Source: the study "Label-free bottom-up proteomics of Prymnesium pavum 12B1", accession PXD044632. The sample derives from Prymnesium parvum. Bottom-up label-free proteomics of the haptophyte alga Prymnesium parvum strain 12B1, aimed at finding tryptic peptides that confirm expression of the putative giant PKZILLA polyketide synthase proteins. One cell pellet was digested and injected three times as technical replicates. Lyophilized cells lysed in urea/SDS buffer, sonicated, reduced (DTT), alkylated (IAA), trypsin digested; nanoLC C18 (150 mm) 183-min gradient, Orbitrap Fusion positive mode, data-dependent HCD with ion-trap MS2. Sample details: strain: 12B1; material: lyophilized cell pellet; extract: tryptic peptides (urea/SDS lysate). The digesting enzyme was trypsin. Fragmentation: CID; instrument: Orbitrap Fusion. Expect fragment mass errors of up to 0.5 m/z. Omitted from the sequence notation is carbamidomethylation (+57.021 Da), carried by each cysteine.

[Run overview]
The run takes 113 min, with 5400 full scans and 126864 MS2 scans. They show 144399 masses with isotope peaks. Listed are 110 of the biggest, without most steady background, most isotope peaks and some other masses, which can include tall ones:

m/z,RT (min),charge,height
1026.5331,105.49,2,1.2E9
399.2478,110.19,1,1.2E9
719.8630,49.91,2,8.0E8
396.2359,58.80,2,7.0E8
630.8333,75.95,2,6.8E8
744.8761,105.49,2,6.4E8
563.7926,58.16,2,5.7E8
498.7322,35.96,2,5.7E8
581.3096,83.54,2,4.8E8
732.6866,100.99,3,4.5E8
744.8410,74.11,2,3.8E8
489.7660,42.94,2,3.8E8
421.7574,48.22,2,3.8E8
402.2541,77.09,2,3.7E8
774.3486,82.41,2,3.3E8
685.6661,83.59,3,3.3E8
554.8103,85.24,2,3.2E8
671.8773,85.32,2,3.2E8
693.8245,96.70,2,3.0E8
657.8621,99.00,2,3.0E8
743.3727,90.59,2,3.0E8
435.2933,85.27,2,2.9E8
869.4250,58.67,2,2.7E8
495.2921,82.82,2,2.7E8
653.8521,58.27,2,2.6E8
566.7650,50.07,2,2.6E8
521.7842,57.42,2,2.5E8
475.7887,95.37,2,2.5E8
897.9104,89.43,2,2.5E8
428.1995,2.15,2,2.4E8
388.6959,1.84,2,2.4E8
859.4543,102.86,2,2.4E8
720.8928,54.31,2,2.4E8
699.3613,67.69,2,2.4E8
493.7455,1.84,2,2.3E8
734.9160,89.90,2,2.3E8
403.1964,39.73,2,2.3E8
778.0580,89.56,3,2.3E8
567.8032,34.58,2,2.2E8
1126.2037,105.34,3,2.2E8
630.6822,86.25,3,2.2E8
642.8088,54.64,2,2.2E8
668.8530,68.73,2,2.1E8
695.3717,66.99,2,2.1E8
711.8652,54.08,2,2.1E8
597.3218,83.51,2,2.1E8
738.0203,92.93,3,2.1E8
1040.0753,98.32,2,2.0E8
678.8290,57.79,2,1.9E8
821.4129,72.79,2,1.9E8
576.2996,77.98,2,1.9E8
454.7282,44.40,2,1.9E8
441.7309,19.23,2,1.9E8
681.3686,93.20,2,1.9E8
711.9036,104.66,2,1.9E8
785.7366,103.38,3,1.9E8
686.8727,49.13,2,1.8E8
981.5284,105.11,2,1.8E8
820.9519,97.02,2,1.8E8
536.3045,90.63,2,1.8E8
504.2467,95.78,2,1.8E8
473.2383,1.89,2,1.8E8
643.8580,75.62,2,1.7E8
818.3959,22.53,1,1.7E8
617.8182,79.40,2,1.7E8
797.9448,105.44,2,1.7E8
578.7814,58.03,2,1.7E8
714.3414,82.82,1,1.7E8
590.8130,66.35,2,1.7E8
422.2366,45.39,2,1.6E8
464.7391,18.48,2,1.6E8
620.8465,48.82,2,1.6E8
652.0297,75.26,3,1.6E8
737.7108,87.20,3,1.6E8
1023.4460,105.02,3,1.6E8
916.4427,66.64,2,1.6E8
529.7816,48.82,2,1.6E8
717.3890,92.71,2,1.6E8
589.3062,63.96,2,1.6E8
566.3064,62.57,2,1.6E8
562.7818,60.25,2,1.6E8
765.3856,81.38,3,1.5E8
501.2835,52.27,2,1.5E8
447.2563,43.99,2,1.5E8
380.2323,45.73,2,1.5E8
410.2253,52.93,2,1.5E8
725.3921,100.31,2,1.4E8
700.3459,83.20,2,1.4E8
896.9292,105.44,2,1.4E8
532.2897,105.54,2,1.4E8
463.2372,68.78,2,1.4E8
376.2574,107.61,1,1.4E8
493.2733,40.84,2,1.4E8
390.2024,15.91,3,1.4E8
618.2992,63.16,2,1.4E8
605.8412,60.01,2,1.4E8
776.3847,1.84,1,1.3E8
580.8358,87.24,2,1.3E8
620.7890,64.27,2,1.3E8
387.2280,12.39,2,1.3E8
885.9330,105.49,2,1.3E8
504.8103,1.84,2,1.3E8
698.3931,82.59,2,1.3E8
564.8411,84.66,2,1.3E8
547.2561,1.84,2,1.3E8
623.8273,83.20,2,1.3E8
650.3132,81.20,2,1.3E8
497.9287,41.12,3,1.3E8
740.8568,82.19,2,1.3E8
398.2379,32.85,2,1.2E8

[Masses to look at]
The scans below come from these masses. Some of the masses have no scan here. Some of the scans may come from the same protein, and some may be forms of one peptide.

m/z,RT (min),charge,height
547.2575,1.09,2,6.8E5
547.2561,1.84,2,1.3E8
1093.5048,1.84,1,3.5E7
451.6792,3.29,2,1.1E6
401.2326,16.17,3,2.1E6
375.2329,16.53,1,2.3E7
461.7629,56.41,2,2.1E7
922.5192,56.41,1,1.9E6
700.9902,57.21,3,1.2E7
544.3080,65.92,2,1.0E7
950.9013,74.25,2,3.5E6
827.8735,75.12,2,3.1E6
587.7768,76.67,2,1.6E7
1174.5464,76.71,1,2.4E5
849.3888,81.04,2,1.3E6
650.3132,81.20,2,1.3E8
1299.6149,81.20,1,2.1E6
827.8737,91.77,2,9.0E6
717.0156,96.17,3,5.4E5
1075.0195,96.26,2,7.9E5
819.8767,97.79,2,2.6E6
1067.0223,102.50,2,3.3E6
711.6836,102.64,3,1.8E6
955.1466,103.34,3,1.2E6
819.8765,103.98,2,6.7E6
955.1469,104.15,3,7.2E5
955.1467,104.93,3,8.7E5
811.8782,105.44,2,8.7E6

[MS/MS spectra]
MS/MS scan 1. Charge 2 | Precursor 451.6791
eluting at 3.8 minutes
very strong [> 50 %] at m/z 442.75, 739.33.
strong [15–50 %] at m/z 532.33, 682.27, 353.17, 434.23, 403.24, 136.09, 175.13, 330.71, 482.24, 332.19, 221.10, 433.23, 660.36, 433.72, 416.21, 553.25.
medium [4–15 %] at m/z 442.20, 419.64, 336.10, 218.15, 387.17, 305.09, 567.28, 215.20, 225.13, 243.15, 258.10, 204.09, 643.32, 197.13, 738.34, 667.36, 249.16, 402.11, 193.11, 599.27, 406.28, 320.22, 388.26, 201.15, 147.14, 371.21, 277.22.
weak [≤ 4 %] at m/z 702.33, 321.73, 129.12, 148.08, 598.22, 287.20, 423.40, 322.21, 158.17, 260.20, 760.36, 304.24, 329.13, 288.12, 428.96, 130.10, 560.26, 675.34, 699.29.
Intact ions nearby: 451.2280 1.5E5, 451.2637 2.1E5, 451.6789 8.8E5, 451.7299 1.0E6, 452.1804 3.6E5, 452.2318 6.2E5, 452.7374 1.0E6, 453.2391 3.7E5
Rank 1: YGDDM(ox)TGK
Estimated probability: 99%
Peak annotations: 129.12 -> y1-H2O | 147.14 -> y1 | 193.11 -> a2 | 204.09 -> y2 | 221.10 -> b2 | 287.20 -> y3-H2O | 305.09 -> y3 | 336.10 -> b3 | 433.23 -> b4-H2O | 442.75 -> precursor-H2O++ | 567.28 -> y5 | 598.22 -> b5 | 682.27 -> y6 | 699.29 -> b6 | 738.34 -> b7-H2O | 739.33 -> y7

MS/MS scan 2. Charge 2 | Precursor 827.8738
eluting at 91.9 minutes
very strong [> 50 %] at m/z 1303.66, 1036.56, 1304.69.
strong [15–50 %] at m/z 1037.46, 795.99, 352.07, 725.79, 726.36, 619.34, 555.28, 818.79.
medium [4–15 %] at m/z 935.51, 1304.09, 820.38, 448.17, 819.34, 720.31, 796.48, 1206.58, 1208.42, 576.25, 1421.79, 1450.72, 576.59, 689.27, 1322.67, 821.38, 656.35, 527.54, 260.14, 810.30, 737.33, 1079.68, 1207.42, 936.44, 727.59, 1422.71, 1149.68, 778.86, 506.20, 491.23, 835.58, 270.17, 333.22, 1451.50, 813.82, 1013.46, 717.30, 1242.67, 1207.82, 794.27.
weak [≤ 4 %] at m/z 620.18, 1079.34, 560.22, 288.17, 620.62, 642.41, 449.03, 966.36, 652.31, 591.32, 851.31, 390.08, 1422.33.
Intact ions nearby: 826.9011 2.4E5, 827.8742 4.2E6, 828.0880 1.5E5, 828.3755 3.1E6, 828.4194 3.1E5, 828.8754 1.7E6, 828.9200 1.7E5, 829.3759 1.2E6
Rank 1: GM(ox)M(ox)PGITDMLQDVSK
Estimated probability: 99%
Peak annotations: 333.22 -> y3 | 352.07 -> b3 | 448.17 -> y4 | 506.20 -> b5 | 576.25 -> y5 | 591.32 -> a6 | 619.34 -> b6 | 620.18 -> b6 isotope | 652.31 -> y12++ | 689.27 -> y6 | 720.31 -> b7 | 725.79 -> y13++ | 818.79 -> precursor-H2O++ | 820.38 -> y7 | 821.38 -> y7 isotope | 935.51 -> y8 | 936.44 -> y8 isotope | 966.36 -> b9 | 1036.56 -> y9 | 1037.46 -> y9 isotope | 1079.34 -> b10 | 1149.68 -> y10 | 1206.58 -> y11 | 1303.66 -> y12 | 1322.67 -> b12 | 1421.79 -> b13 | 1450.72 -> y13

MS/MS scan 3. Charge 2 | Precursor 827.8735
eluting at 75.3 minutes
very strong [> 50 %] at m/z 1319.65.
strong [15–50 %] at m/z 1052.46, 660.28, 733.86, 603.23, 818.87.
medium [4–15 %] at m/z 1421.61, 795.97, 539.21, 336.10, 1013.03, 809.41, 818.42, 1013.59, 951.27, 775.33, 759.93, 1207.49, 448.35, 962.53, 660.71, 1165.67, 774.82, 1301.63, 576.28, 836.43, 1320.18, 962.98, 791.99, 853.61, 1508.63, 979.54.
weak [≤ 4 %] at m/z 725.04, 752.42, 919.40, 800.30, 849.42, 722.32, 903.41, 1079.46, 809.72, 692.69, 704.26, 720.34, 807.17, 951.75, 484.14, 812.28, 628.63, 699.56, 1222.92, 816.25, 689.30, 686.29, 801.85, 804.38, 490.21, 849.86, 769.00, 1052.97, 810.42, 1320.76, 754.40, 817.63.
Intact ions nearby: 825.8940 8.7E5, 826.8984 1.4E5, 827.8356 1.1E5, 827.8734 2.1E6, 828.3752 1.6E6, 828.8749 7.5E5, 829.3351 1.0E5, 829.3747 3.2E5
The same precursor as scan 2, but 17 min earlier. A modification may sit on another residue here, which would move the fragments between the two sites. Shared peaks include that scan's b10, b13, y4, y5 and y6.
Rank 1: GMM(ox)PGITDM(ox)LQDVSK
Estimated probability: 95%
Peak annotations: 336.10 -> b3 | 448.35 -> y4 | 490.21 -> b5 | 576.28 -> y5 | 603.23 -> b6 | 660.28 -> y12++ | 686.29 -> b7-H2O | 689.30 -> y6 | 704.26 -> b7 | 733.86 -> y13++ | 818.42 -> y7-H2O | 818.87 -> precursor-H2O++ | 836.43 -> y7 | 951.27 -> y8 | 1052.46 -> y9 | 1079.46 -> b10 | 1165.67 -> y10 | 1207.49 -> b11 | 1301.63 -> y12-H2O | 1319.65 -> y12 | 1421.61 -> b13 | 1508.63 -> b14

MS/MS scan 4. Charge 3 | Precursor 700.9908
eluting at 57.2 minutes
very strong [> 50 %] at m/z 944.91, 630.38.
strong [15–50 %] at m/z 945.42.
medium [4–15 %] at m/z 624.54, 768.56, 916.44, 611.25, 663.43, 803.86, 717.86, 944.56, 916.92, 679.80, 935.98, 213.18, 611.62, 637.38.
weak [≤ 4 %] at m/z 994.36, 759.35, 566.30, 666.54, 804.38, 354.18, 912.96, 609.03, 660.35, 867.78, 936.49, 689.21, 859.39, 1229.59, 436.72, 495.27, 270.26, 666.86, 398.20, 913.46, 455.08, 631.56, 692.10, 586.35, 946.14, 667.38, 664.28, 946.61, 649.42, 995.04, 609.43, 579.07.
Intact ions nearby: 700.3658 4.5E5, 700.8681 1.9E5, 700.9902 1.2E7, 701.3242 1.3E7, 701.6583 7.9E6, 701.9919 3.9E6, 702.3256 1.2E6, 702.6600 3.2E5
Rank 1: IVGPQATGETCDIVM(ox)DHGGK
Estimated probability: 99%
Peak annotations: 213.18 -> b2 | 566.30 -> b6 | 611.25 -> y17+++ | 624.54 -> y11++ or y18-H2O+++ | 630.38 -> y18+++ | 660.35 -> y6 | 689.21 -> y12++ | 717.86 -> y13++ | 759.35 -> y7 | 768.56 -> y14++ | 803.86 -> y15++ | 867.78 -> y16++ | 916.44 -> y17++ | 935.98 -> y18-H2O++ | 944.91 -> y18++ | 994.36 -> y19++ | 1229.59 -> b12

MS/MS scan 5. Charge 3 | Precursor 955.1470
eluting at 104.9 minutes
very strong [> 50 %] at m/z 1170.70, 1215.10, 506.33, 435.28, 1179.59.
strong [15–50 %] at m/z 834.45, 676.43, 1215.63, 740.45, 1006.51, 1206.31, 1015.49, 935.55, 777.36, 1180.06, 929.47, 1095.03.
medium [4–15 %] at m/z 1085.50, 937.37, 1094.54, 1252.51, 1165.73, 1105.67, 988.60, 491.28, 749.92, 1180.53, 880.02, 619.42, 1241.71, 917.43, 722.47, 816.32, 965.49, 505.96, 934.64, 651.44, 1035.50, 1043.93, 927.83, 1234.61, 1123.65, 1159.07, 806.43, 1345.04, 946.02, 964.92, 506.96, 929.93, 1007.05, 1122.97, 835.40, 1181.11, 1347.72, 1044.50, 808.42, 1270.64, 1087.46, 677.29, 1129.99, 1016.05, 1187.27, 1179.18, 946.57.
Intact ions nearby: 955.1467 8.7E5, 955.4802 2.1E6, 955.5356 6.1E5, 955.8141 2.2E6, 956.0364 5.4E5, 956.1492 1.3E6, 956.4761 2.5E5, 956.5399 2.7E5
Rank 1: VMLM(ox)PEKDPNVDLIM(ox)VATGTGIAPYR
Estimated probability: 55%
Also possible: VM(ox)LMPEKDPNVDLIM(ox)VATGTGIAPYR (40%)
Localization is not certain.
Peak annotations for the first candidate: 435.28 -> y3 | 491.28 -> b4 | 506.33 -> y4 | 619.42 -> y5 | 676.43 -> y6 | 677.29 -> y6 isotope | 749.92 -> b13++ | 777.36 -> y7 | 806.43 -> b14++ | 834.45 -> y8 | 835.40 -> y8 isotope | 880.02 -> b15++ | 917.43 -> y9-H2O | 929.47 -> b16++ | 935.55 -> y9 | 988.60 -> y10-H2O | 1006.51 -> y10 | 1015.49 -> b18++ | 1085.50 -> b20-H2O++ | 1095.03 -> b20++ | 1105.67 -> y11 | 1170.70 -> b22-H2O++ | 1179.59 -> b22++ | 1187.27 -> y22++ | 1206.31 -> b23-H2O++ | 1215.10 -> b23++ | 1234.61 -> y12-H2O | 1270.64 -> b11 | 1347.72 -> y13-H2O

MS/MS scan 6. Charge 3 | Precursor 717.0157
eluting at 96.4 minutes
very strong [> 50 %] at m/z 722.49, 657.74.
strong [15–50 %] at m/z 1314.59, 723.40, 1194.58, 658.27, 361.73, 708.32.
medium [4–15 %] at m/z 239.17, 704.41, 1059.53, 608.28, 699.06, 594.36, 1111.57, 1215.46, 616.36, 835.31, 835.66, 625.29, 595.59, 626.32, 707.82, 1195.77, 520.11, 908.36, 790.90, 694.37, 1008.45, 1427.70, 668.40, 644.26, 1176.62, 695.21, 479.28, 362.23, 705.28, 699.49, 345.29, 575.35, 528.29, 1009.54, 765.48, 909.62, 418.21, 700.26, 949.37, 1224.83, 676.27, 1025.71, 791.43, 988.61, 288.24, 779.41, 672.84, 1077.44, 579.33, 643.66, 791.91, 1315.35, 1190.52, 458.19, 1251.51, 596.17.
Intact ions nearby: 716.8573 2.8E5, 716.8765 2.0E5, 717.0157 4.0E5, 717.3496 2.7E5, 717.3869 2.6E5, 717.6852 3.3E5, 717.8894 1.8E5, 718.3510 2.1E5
Rank 1: M(ox)PYWEGQSYGVIPPGINPK
Estimated probability: 90%
Peak annotations: 361.73 -> y7++ | 528.29 -> y5 | 594.36 -> b4 | 608.28 -> b10++ | 625.29 -> y6 | 657.74 -> b11++ | 704.41 -> y7-H2O | 722.49 -> y7 | 835.31 -> y8 | 908.36 -> b7 | 1215.46 -> b10 | 1314.59 -> b11 | 1427.70 -> b12

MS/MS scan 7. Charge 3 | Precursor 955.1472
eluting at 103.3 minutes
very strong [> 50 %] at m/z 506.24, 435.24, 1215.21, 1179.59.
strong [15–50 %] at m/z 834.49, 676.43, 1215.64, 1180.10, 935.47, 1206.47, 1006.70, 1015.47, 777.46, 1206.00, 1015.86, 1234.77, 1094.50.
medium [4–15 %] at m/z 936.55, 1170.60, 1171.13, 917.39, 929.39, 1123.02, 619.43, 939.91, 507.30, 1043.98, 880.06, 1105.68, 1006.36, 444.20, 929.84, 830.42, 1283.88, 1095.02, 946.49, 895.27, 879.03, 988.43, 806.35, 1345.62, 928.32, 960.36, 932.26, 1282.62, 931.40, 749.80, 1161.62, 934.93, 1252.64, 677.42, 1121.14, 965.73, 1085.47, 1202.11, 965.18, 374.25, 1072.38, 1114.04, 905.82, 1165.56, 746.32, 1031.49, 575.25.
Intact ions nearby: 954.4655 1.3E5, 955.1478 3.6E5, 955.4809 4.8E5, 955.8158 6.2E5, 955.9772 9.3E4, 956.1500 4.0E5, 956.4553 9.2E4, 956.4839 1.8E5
Rank 1: VMLM(ox)PEKDPNVDLIM(ox)VATGTGIAPYR
Estimated probability: 60%
Also possible: VM(ox)LMPEKDPNVDLIM(ox)VATGTGIAPYR (40%)
Localization is not certain.
Peak annotations for the first candidate: 435.24 -> y3 | 506.24 -> y4 | 507.30 -> y4 isotope | 619.43 -> y5 | 676.43 -> y6 | 677.42 -> y6 isotope | 749.80 -> b13++ | 777.46 -> y7 | 806.35 -> b14++ | 834.49 -> y8 | 880.06 -> b15++ | 929.39 -> b16++ | 935.47 -> y9 | 936.55 -> y9 isotope | 960.36 -> b8 | 965.18 -> b17++ | 1006.70 -> y10 or b18-H2O++ | 1015.47 -> b18++ | 1043.98 -> b19++ | 1094.50 -> b20++ | 1105.68 -> y11 | 1114.04 -> b21-H2O++ | 1123.02 -> b21++ | 1170.60 -> b22-H2O++ | 1179.59 -> b22++ | 1215.21 -> b23++

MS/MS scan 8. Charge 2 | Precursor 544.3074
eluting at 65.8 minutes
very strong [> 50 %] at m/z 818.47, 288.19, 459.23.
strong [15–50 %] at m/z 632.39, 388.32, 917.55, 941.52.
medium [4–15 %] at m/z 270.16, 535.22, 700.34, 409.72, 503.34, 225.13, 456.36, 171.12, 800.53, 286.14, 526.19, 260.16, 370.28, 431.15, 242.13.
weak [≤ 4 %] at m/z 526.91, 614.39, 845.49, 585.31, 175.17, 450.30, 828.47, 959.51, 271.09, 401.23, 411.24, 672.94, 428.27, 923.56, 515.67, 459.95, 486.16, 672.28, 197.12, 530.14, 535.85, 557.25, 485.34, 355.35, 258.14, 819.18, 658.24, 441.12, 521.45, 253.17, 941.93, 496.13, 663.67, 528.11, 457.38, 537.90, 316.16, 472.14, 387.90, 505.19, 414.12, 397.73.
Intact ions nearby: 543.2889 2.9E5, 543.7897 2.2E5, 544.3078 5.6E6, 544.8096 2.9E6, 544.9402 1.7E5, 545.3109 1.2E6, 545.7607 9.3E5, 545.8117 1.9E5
Rank 1: GLVWEDKLK
Estimated probability: 99%
Peak annotations: 171.12 -> b2 | 260.16 -> y2 | 270.16 -> b3 | 370.28 -> y3-H2O | 388.32 -> y3 | 409.72 -> y6++ | 428.27 -> a4 | 456.36 -> b4 | 457.38 -> b4 isotope | 459.23 -> y7++ | 503.34 -> y4 | 535.22 -> precursor-H2O++ | 585.31 -> b5 | 614.39 -> y5-H2O | 632.39 -> y5 | 700.34 -> b6 | 818.47 -> y6 | 828.47 -> b7 | 917.55 -> y7 | 923.56 -> b8-H2O | 941.52 -> b8

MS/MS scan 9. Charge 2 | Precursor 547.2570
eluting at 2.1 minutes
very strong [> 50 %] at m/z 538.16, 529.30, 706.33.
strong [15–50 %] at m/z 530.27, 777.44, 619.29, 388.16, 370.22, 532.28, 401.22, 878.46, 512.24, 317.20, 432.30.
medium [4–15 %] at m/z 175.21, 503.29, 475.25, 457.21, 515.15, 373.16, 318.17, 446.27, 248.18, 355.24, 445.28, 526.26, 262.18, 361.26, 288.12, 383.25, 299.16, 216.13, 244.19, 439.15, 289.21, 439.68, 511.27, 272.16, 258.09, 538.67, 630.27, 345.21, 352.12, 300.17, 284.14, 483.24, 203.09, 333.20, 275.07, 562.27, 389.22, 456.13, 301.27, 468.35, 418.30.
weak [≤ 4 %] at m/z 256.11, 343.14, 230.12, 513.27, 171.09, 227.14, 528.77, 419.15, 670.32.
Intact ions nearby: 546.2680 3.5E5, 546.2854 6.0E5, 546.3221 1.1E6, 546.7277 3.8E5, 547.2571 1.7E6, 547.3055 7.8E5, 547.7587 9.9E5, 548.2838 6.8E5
Rank 1: SGATASSPSSGGK
Estimated probability: 99%
Peak annotations: 216.13 -> b3 | 244.19 -> y3-NH3 | 299.16 -> b4-H2O | 317.20 -> b4 | 370.22 -> b5-H2O | 388.16 -> b5 | 418.30 -> y5-NH3 | 457.21 -> b6-H2O | 475.25 -> b6 | 532.28 -> y6 | 538.16 -> precursor-H2O++ | 562.27 -> b7 | 619.29 -> y7 | 706.33 -> y8 | 777.44 -> y9 | 878.46 -> y10

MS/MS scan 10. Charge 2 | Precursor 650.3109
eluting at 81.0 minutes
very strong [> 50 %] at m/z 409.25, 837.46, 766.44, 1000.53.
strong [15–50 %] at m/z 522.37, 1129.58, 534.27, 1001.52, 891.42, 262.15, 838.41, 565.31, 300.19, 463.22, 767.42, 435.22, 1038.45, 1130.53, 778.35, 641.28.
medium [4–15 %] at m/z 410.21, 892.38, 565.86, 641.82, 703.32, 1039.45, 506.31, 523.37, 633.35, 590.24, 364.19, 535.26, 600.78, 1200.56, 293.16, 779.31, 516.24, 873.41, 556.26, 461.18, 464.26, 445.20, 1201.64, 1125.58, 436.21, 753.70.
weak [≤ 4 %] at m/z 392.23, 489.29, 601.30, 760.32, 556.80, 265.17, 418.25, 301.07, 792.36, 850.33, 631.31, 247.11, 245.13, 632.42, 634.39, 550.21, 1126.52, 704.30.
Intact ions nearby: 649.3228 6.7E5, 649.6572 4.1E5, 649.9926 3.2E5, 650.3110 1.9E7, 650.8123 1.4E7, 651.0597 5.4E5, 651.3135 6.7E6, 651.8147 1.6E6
Rank 1: VAEYADEIFSR
Estimated probability: 99%
Peak annotations: 245.13 -> y2-NH3 | 262.15 -> y2 | 300.19 -> b3 | 392.23 -> y3-NH3 | 409.25 -> y3 | 410.21 -> y3 isotope | 435.22 -> a4 | 445.20 -> b4-H2O | 463.22 -> b4 | 464.26 -> b4 isotope | 506.31 -> a5 | 516.24 -> b5-H2O | 522.37 -> y4 | 523.37 -> y4 isotope | 534.27 -> b5 | 535.26 -> b5 isotope | 565.31 -> y9++ | 600.78 -> y10++ | 631.31 -> b6-H2O | 633.35 -> y5-H2O | 641.28 -> precursor-H2O++ | 760.32 -> b7-H2O | 766.44 -> y6 | 767.42 -> y6 isotope | 778.35 -> b7 | 779.31 -> b7 isotope | 837.46 -> y7 | 838.41 -> y7 isotope | 873.41 -> b8-H2O | 891.42 -> b8 | 892.38 -> b8 isotope | 1000.53 -> y8 | 1001.52 -> y8 isotope | 1038.45 -> b9 | 1039.45 -> b9 isotope | 1125.58 -> b10 | 1126.52 -> b10 isotope | 1129.58 -> y9 | 1130.53 -> y9 isotope | 1200.56 -> y10 | 1201.64 -> y10 isotope

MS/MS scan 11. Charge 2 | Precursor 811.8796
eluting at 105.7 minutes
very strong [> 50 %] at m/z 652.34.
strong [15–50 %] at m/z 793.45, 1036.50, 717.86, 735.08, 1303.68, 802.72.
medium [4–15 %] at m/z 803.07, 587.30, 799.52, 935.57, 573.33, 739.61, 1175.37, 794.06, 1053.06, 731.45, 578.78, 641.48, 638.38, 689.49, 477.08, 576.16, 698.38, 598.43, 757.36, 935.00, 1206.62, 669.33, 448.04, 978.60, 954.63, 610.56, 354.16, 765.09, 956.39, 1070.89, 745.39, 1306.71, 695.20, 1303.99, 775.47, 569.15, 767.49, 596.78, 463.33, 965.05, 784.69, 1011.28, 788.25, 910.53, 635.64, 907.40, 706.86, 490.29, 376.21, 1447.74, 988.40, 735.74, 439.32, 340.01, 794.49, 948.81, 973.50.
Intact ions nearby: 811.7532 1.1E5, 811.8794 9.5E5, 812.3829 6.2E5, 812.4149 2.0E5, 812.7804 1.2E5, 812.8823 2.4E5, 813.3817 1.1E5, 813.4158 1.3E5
Relative to scan 3, this peptide measures about 31.99 Da lighter. The peaks in common include that scan's y5 and y6. Moved by the same mass, divided by the ion's charge: scan 3's b11 to 1175.37, y13++ to 717.86.
Rank 1: GMMPGITDMLQDVSK
Estimated probability: 99%
Peak annotations: 569.15 -> b6-H2O | 576.16 -> y5 | 587.30 -> b6 | 652.34 -> y12++ | 689.49 -> y6 | 717.86 -> y13++ | 802.72 -> precursor-H2O++ | 935.57 -> y8 | 1036.50 -> y9 | 1175.37 -> b11 | 1206.62 -> y11 | 1303.68 -> y12

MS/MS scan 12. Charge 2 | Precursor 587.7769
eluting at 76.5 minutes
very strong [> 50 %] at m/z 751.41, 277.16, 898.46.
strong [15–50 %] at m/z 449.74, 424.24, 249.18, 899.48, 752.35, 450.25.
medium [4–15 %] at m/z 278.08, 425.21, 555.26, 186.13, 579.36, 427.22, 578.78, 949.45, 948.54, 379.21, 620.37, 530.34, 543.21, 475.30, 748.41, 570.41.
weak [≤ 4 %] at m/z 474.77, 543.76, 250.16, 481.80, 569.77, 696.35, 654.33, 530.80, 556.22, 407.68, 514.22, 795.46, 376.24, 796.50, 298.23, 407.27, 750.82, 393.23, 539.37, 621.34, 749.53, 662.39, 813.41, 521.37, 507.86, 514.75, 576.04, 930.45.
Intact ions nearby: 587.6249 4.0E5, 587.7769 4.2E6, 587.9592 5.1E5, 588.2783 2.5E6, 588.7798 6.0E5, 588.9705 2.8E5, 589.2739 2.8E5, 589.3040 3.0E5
Rank 1: FEFPVQEHAA
Estimated probability: 99%
Peak annotations: 249.18 -> a2 | 277.16 -> b2 | 298.23 -> y3 | 424.24 -> b3 | 425.21 -> b3 isotope | 427.22 -> y4 | 449.74 -> y8++ | 555.26 -> y5 | 556.22 -> y5 isotope | 578.78 -> precursor-H2O++ | 620.37 -> b5 | 621.34 -> b5 isotope | 654.33 -> y6 | 748.41 -> b6 | 749.53 -> b6 isotope | 751.41 -> y7 | 752.35 -> y7 isotope | 898.46 -> y8 | 899.48 -> y8 isotope

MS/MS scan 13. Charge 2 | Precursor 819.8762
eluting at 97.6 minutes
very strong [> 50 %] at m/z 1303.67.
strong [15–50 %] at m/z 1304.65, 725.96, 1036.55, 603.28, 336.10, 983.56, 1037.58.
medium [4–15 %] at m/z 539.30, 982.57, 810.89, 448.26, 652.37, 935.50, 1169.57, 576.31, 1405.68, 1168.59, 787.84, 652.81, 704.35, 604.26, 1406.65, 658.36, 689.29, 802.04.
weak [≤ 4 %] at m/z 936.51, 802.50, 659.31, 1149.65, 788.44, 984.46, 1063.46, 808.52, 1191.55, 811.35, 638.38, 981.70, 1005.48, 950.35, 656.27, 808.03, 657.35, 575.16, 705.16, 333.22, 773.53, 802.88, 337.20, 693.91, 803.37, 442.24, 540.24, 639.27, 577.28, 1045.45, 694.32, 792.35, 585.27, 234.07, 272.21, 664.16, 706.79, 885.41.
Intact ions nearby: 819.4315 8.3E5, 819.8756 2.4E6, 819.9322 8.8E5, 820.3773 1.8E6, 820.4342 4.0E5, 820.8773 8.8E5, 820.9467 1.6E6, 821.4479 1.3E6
Relative to scan 3, this peptide measures about 15.99 Da lighter. Shared peaks include that scan's b3, b6, b7, y4, y5 and y6. Moved by the same mass: that scan's b10 to 1063.46, b11 to 1191.55, b13 to 1405.68, y8 to 935.50, y9 to 1036.55.
Rank 1: GMM(ox)PGITDMLQDVSK
Estimated probability: 95%
Peak annotations: 234.07 -> y2 | 333.22 -> y3 | 336.10 -> b3 | 448.26 -> y4 | 576.31 -> y5 | 577.28 -> y5 isotope | 585.27 -> b6-H2O | 603.28 -> b6 | 604.26 -> b6 isotope | 652.37 -> y12++ | 689.29 -> y6 | 704.35 -> b7 | 705.16 -> b7 isotope | 725.96 -> y13++ | 802.50 -> y7-H2O | 810.89 -> precursor-H2O++ | 935.50 -> y8 | 936.51 -> y8 isotope | 950.35 -> b9 | 1036.55 -> y9 | 1037.58 -> y9 isotope | 1045.45 -> b10-H2O | 1063.46 -> b10 | 1149.65 -> y10 | 1191.55 -> b11 | 1303.67 -> y12 | 1304.65 -> y12 isotope | 1405.68 -> b13 | 1406.65 -> b13 isotope

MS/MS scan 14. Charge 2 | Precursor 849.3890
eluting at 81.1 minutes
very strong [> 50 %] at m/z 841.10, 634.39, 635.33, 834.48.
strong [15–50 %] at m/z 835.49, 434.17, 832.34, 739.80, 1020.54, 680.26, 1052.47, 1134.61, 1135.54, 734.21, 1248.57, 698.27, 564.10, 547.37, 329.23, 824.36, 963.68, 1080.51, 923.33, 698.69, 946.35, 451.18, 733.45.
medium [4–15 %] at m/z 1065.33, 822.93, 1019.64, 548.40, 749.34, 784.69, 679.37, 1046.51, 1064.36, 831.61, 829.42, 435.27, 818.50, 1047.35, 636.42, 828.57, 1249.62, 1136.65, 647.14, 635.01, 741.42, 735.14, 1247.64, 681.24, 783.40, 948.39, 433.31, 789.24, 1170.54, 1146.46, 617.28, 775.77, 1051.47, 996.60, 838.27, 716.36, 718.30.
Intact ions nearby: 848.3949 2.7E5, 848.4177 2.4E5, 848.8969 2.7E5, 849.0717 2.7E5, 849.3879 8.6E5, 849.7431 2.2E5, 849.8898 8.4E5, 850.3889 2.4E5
Rank 1: YGDDLDGQTVSLCVR
Estimated probability: 99%
Peak annotations: 434.17 -> y3 | 435.27 -> y3 isotope | 451.18 -> b4 | 547.37 -> y4 | 634.39 -> y5 | 679.37 -> b6 | 718.30 -> b7-H2O | 733.45 -> y6 | 739.80 -> y13++ | 834.48 -> y7 | 948.39 -> b9-NH3 | 1019.64 -> y9 | 1046.51 -> b10-H2O | 1134.61 -> y10 | 1247.64 -> y11

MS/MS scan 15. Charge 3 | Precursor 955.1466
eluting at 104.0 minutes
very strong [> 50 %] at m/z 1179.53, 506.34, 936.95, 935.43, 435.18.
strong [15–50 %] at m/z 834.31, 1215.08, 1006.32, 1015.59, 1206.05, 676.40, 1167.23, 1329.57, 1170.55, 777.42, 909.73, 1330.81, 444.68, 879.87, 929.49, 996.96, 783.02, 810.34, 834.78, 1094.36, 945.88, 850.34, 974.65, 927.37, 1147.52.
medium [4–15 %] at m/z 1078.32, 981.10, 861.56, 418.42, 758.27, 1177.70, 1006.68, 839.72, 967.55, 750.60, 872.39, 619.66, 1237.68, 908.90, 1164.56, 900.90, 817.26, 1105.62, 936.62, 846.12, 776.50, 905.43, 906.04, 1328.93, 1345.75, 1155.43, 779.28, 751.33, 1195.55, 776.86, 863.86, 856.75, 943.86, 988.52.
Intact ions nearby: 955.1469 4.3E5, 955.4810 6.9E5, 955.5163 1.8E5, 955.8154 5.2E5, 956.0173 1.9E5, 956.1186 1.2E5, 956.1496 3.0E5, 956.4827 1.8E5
Rank 1: VM(ox)LM(ox)PEKDPNVDLIMVATGTGIAPYR
Estimated probability: 40%
Also possible: VMLM(ox)PEKDPNVDLIM(ox)VATGTGIAPYR (30%); VM(ox)LMPEKDPNVDLIM(ox)VATGTGIAPYR (20%)
Localization is not certain.
Peak annotations for the first candidate: 435.18 -> y3 | 506.34 -> y4 | 676.40 -> y6 | 777.42 -> y7 | 834.31 -> y8 | 861.56 -> b7 | 879.87 -> b15++ | 929.49 -> b16++ | 935.43 -> y9 | 936.62 -> y9 isotope | 988.52 -> y10-H2O | 1006.32 -> y10 | 1015.59 -> b18++ | 1094.36 -> b20++ | 1105.62 -> y11 | 1179.53 -> b22++ or y22++ | 1206.05 -> b23-H2O++ | 1215.08 -> b23++

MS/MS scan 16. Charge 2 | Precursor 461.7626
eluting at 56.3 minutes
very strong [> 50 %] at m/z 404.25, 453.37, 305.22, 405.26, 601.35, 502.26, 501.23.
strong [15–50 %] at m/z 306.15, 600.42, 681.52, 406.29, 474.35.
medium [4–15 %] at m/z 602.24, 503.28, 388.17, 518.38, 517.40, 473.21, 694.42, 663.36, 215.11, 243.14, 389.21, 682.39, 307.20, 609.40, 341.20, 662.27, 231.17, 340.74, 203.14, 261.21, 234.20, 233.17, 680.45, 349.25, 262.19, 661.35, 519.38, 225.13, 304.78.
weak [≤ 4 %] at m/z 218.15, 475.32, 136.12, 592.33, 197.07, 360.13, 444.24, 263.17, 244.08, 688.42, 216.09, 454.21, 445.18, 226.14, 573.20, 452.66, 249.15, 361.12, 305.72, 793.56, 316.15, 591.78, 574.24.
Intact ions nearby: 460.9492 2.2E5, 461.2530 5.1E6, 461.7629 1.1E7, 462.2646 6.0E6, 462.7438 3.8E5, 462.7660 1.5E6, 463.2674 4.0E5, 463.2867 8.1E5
Rank 1: ELYIVSAK
Estimated probability: 99%
Peak annotations: 136.12 -> Y immonium | 215.11 -> a2 | 218.15 -> y2 | 225.13 -> b2-H2O | 243.14 -> b2 | 305.22 -> y3 | 340.74 -> y6++ | 388.17 -> b3-H2O | 404.25 -> y4 | 501.23 -> b4-H2O | 517.40 -> y5 | 600.42 -> b5-H2O | 663.36 -> y6-NH3 | 680.45 -> y6 | 793.56 -> y7

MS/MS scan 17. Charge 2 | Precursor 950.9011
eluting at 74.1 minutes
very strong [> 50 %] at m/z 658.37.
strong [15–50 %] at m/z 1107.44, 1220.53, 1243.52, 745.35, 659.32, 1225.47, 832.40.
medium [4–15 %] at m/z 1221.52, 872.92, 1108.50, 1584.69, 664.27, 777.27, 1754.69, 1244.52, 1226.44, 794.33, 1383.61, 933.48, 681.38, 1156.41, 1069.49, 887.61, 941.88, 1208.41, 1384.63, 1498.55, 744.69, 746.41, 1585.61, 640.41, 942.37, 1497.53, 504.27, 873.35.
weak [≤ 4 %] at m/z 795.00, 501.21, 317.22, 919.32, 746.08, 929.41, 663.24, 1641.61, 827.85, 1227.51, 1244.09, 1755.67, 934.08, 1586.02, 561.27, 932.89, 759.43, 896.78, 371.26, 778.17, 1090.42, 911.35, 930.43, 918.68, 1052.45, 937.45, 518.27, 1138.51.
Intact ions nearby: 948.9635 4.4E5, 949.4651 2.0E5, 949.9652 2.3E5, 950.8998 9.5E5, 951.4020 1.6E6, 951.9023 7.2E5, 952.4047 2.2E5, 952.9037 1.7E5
Rank 1: GVCSNYLCDSSPGDELK
Estimated probability: 99%
Peak annotations: 317.22 -> b3 | 371.26 -> y3-H2O | 501.21 -> b5-NH3 | 504.27 -> y4 | 518.27 -> b5 | 561.27 -> y5 | 640.41 -> y6-H2O | 658.37 -> y6 | 659.32 -> y6 isotope | 663.24 -> b6-H2O | 664.27 -> b6-NH3 | 681.38 -> b6 | 745.35 -> y7 | 777.27 -> b7-NH3 | 778.17 -> b7-NH3 isotope | 794.33 -> b7 | 832.40 -> y8 | 872.92 -> y15++ | 929.41 -> y9-H2O | 937.45 -> b8-NH3 | 941.88 -> precursor-H2O++ | 1052.45 -> b9-NH3 | 1069.49 -> b9 | 1090.42 -> y10-NH3 | 1107.44 -> y10 | 1108.50 -> y10 isotope | 1138.51 -> b10-H2O | 1156.41 -> b10 | 1220.53 -> y11 | 1221.52 -> y11 isotope | 1225.47 -> b11-H2O | 1243.52 -> b11 | 1383.61 -> y12 | 1384.63 -> y12 isotope | 1497.53 -> y13 | 1584.69 -> y14 | 1585.61 -> y14 isotope | 1641.61 -> b15 | 1754.69 -> b16 | 1755.67 -> b16 isotope

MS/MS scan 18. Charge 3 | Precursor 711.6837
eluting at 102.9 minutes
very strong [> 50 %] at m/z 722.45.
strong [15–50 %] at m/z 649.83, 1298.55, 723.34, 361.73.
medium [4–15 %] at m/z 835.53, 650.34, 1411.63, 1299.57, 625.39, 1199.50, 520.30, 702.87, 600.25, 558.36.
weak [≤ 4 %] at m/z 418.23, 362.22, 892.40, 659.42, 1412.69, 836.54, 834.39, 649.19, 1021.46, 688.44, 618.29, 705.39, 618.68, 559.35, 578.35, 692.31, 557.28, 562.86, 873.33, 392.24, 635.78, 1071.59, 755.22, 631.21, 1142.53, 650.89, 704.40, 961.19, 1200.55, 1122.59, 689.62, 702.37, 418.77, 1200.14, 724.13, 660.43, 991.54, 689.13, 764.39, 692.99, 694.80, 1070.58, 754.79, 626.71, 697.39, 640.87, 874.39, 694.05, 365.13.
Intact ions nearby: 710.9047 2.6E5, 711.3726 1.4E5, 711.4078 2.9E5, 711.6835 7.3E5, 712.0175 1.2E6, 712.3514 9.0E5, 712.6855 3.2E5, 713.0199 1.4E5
Against scan 6, the neutral mass is about 16.00 Da lighter. Recurring here: that scan's y6, y7, y7++ and y8. Moved by the same mass, divided by the ion's charge: that scan's b4 to 578.35, b7 to 892.40, b10 to 1199.50, b10++ to 600.25, b11 to 1298.55.
Rank 1: MPYWEGQSYGVIPPGINPK
Estimated probability: 99%
Peak annotations: 361.73 -> y7++ | 418.23 -> y8++ | 562.86 -> b9-H2O++ | 578.35 -> b4 | 600.25 -> b10++ | 625.39 -> y6 | 649.83 -> b11++ | 722.45 -> y7 | 723.34 -> y7 isotope | 835.53 -> y8 | 836.54 -> y8 isotope | 892.40 -> b7 | 1142.53 -> b9 | 1199.50 -> b10 | 1298.55 -> b11 | 1299.57 -> b11 isotope | 1411.63 -> b12 | 1412.69 -> b12 isotope

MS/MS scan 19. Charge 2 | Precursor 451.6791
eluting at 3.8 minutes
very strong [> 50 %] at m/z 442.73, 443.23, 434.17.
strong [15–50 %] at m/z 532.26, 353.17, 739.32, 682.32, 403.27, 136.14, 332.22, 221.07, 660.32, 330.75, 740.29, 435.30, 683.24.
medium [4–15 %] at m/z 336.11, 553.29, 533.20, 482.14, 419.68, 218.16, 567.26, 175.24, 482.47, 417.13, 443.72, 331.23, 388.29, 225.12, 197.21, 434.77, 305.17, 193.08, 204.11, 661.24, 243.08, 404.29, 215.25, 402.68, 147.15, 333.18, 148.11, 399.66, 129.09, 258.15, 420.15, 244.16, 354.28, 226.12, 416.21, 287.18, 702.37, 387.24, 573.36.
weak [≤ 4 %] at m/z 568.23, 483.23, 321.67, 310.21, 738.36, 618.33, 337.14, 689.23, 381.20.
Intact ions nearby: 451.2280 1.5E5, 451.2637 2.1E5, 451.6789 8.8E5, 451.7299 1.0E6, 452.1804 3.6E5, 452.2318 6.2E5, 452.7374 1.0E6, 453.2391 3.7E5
The same precursor as scan 1 and at about the same time. Recurring here: that scan's b2, b3, y1, y2, y3, y5, y6 and y7.
Rank 1: YGDDM(ox)TGK
Estimated probability: 99%
Peak annotations: 129.09 -> y1-H2O | 147.15 -> y1 | 193.08 -> a2 | 204.11 -> y2 | 221.07 -> b2 | 287.18 -> y3-H2O | 305.17 -> y3 | 336.11 -> b3 | 442.73 -> precursor-H2O++ | 567.26 -> y5 | 568.23 -> y5 isotope | 682.32 -> y6 | 683.24 -> y6 isotope | 739.32 -> y7 | 740.29 -> y7 isotope

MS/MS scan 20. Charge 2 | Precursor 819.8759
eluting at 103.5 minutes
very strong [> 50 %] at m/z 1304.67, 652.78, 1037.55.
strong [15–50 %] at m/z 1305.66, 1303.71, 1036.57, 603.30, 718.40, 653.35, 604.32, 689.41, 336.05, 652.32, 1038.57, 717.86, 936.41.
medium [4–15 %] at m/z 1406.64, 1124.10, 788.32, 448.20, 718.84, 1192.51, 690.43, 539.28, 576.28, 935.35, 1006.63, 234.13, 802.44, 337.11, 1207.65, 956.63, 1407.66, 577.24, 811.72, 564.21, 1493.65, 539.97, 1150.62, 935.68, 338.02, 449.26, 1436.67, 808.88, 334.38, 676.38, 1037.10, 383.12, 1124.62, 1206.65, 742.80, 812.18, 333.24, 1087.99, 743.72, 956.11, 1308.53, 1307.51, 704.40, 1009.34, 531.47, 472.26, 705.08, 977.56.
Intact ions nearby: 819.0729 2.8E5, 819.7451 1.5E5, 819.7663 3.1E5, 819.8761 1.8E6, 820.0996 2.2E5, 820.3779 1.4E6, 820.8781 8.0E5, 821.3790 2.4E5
The same precursor as scan 13, but 6 min later. A modification may sit on another residue here, which would move the fragments between the two sites. Shared peaks include that scan's y3, y4, y5, y6, y8, y9, y12 and y12++.
Rank 1: GM(ox)MPGITDMLQDVSK
Estimated probability: 90%
Also possible: GMM(ox)PGITDMLQDVSK (5%)
Localization is not certain.
Peak annotations for the first candidate: 234.13 -> y2 | 333.24 -> y3 | 336.05 -> b3 | 448.20 -> y4 | 472.26 -> b5-H2O | 576.28 -> y5 | 603.30 -> b6 | 652.78 -> y12++ | 676.38 -> a7 | 689.41 -> y6 | 690.43 -> y6 isotope | 704.40 -> b7 | 717.86 -> y13++ | 802.44 -> y7-H2O | 935.35 -> y8 | 1036.57 -> y9 | 1206.65 -> y11 | 1303.71 -> y12

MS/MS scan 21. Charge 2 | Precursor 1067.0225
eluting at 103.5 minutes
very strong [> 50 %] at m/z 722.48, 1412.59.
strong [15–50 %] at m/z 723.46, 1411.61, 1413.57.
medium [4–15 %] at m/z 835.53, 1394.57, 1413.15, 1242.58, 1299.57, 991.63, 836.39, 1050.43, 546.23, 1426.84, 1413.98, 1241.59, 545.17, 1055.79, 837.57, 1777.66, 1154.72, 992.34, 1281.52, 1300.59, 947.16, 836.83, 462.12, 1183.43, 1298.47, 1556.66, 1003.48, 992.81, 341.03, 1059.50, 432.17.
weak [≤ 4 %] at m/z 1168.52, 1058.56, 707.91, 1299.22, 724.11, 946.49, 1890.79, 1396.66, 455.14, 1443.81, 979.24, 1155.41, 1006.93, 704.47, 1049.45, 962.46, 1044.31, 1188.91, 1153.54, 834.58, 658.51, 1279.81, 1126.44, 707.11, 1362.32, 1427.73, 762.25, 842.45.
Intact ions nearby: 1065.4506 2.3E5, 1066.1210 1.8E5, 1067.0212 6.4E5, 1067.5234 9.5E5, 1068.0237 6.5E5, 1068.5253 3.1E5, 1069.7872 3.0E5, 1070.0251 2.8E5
Same neutral mass as scan 18, in a different charge state. Shared peaks include that scan's b11, b12, y7 and y8.
Rank 1: MPYWEGQSYGVIPPGINPK
Estimated probability: 90%
Peak annotations: 704.47 -> y7-H2O | 722.48 -> y7 | 723.46 -> y7 isotope | 835.53 -> y8 | 962.46 -> b8-NH3 | 991.63 -> y10 | 1154.72 -> y11 | 1281.52 -> b11-NH3 | 1298.47 -> b11 | 1394.57 -> b12-NH3 | 1411.61 -> b12 | 1426.84 -> y14 | 1427.73 -> y14 isotope

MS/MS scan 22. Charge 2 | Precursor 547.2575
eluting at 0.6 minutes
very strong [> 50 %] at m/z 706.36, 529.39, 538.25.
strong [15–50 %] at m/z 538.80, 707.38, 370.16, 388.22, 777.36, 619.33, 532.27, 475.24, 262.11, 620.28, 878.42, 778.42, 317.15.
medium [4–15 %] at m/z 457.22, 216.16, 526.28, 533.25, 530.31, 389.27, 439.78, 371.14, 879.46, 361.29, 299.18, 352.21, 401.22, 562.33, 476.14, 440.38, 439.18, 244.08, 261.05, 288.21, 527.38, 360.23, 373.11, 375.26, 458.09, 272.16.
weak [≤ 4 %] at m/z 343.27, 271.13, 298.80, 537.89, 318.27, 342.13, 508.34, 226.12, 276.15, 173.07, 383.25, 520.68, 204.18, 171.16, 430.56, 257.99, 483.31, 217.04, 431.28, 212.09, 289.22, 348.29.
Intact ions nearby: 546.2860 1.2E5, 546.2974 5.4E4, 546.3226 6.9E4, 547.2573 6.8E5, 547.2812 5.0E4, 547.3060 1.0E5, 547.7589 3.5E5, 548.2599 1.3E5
Same precursor as scan 9, but 2 min earlier. Shared peaks include that scan's b5, b6, b7, y6, y7, y8, y9 and y10.
Rank 1: SGATASSPSSGGK
Estimated probability: 99%
Peak annotations: 204.18 -> y2 | 216.16 -> b3 | 261.05 -> y3 | 299.18 -> b4-H2O | 317.15 -> b4 | 348.29 -> y4 | 360.23 -> a5 | 370.16 -> b5-H2O | 371.14 -> b5-H2O isotope | 388.22 -> b5 | 389.27 -> b5 isotope | 439.78 -> y10++ | 457.22 -> b6-H2O | 458.09 -> b6-H2O isotope | 475.24 -> b6 | 476.14 -> b6 isotope | 532.27 -> y6 | 533.25 -> y6 isotope | 538.25 -> precursor-H2O++ | 562.33 -> b7 | 619.33 -> y7 | 706.36 -> y8 | 707.38 -> y8 isotope | 777.36 -> y9 | 778.42 -> y9 isotope | 878.42 -> y10 | 879.46 -> y10 isotope

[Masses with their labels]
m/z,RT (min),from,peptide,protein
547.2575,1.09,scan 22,SGATASSPSSGGK,ferredoxin--NADP(+) reductase (A0AB34JQG2)
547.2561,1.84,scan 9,SGATASSPSSGGK,ferredoxin--NADP(+) reductase (A0AB34JQG2)
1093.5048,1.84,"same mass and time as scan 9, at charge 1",SGATASSPSSGGK,ferredoxin--NADP(+) reductase (A0AB34JQG2)
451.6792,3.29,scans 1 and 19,YGDDM(ox)TGK,ferredoxin--NADP(+) reductase (A0AB34JQG2)
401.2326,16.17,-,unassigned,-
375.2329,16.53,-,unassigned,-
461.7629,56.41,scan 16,ELYIVSAK,40S ribosomal protein S7 (A0AB34ILN5)
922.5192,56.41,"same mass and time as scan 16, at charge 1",ELYIVSAK,40S ribosomal protein S7 (A0AB34ILN5)
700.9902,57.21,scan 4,IVGPQATGETCDIVM(ox)DHGGK,ferredoxin--NADP(+) reductase (A0AB34JQG2)
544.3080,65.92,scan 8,GLVWEDKLK,ferredoxin--NADP(+) reductase (A0AB34JQG2)
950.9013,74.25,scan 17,GVCSNYLCDSSPGDELK,ferredoxin--NADP(+) reductase (A0AB34JQG2)
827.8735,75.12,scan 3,GMM(ox)PGITDM(ox)LQDVSK,ferredoxin--NADP(+) reductase (A0AB34JQG2)
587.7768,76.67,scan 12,FEFPVQEHAA,40S ribosomal protein S7 (A0AB34ILN5)
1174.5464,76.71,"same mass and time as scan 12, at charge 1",FEFPVQEHAA,40S ribosomal protein S7 (A0AB34ILN5)
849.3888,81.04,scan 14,YGDDLDGQTVSLCVR,a variant or close relative of ferredoxin--NADP(+) reductase (A0AB34JQG2)
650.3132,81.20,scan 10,VAEYADEIFSR,ferredoxin--NADP(+) reductase (A0AB34JQG2)
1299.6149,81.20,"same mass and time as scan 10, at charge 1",VAEYADEIFSR,ferredoxin--NADP(+) reductase (A0AB34JQG2)
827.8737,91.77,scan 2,GM(ox)M(ox)PGITDMLQDVSK,ferredoxin--NADP(+) reductase (A0AB34JQG2)
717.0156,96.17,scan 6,M(ox)PYWEGQSYGVIPPGINPK,ferredoxin--NADP(+) reductase (A0AB34JQG2)
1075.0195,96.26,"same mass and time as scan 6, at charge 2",M(ox)PYWEGQSYGVIPPGINPK,ferredoxin--NADP(+) reductase (A0AB34JQG2)
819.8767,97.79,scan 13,GMM(ox)PGITDMLQDVSK,ferredoxin--NADP(+) reductase (A0AB34JQG2)
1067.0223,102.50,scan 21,MPYWEGQSYGVIPPGINPK,ferredoxin--NADP(+) reductase (A0AB34JQG2)
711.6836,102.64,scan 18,MPYWEGQSYGVIPPGINPK,ferredoxin--NADP(+) reductase (A0AB34JQG2)
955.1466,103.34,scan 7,VMLM(ox)PEKDPNVDLIM(ox)VATGTGIAPYR (site uncertain),ferredoxin--NADP(+) reductase (A0AB34JQG2)
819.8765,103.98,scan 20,GM(ox)MPGITDMLQDVSK (site uncertain),ferredoxin--NADP(+) reductase (A0AB34JQG2)
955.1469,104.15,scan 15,VM(ox)LM(ox)PEKDPNVDLIMVATGTGIAPYR (site uncertain),ferredoxin--NADP(+) reductase (A0AB34JQG2)
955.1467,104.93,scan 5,VMLM(ox)PEKDPNVDLIM(ox)VATGTGIAPYR (site uncertain),ferredoxin--NADP(+) reductase (A0AB34JQG2)
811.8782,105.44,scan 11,GMMPGITDMLQDVSK,ferredoxin--NADP(+) reductase (A0AB34JQG2)

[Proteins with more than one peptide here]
- Scans 1, 2, 3, 4, 5, 6, 7, 8, 9, 10, 11, 13, 14, 15, 17, 18, 19, 20, 21 and 22: 10 peptides of ferredoxin--NADP(+) reductase (AB1Y20_018307, A0AB34JQG2) or of its close relatives.
- Scans 12 and 16: 2 peptides of 40S ribosomal protein S7 (AB1Y20_011119, A0AB34ILN5). These scans cover residues 42-49 and 185-194 of its 194 residues.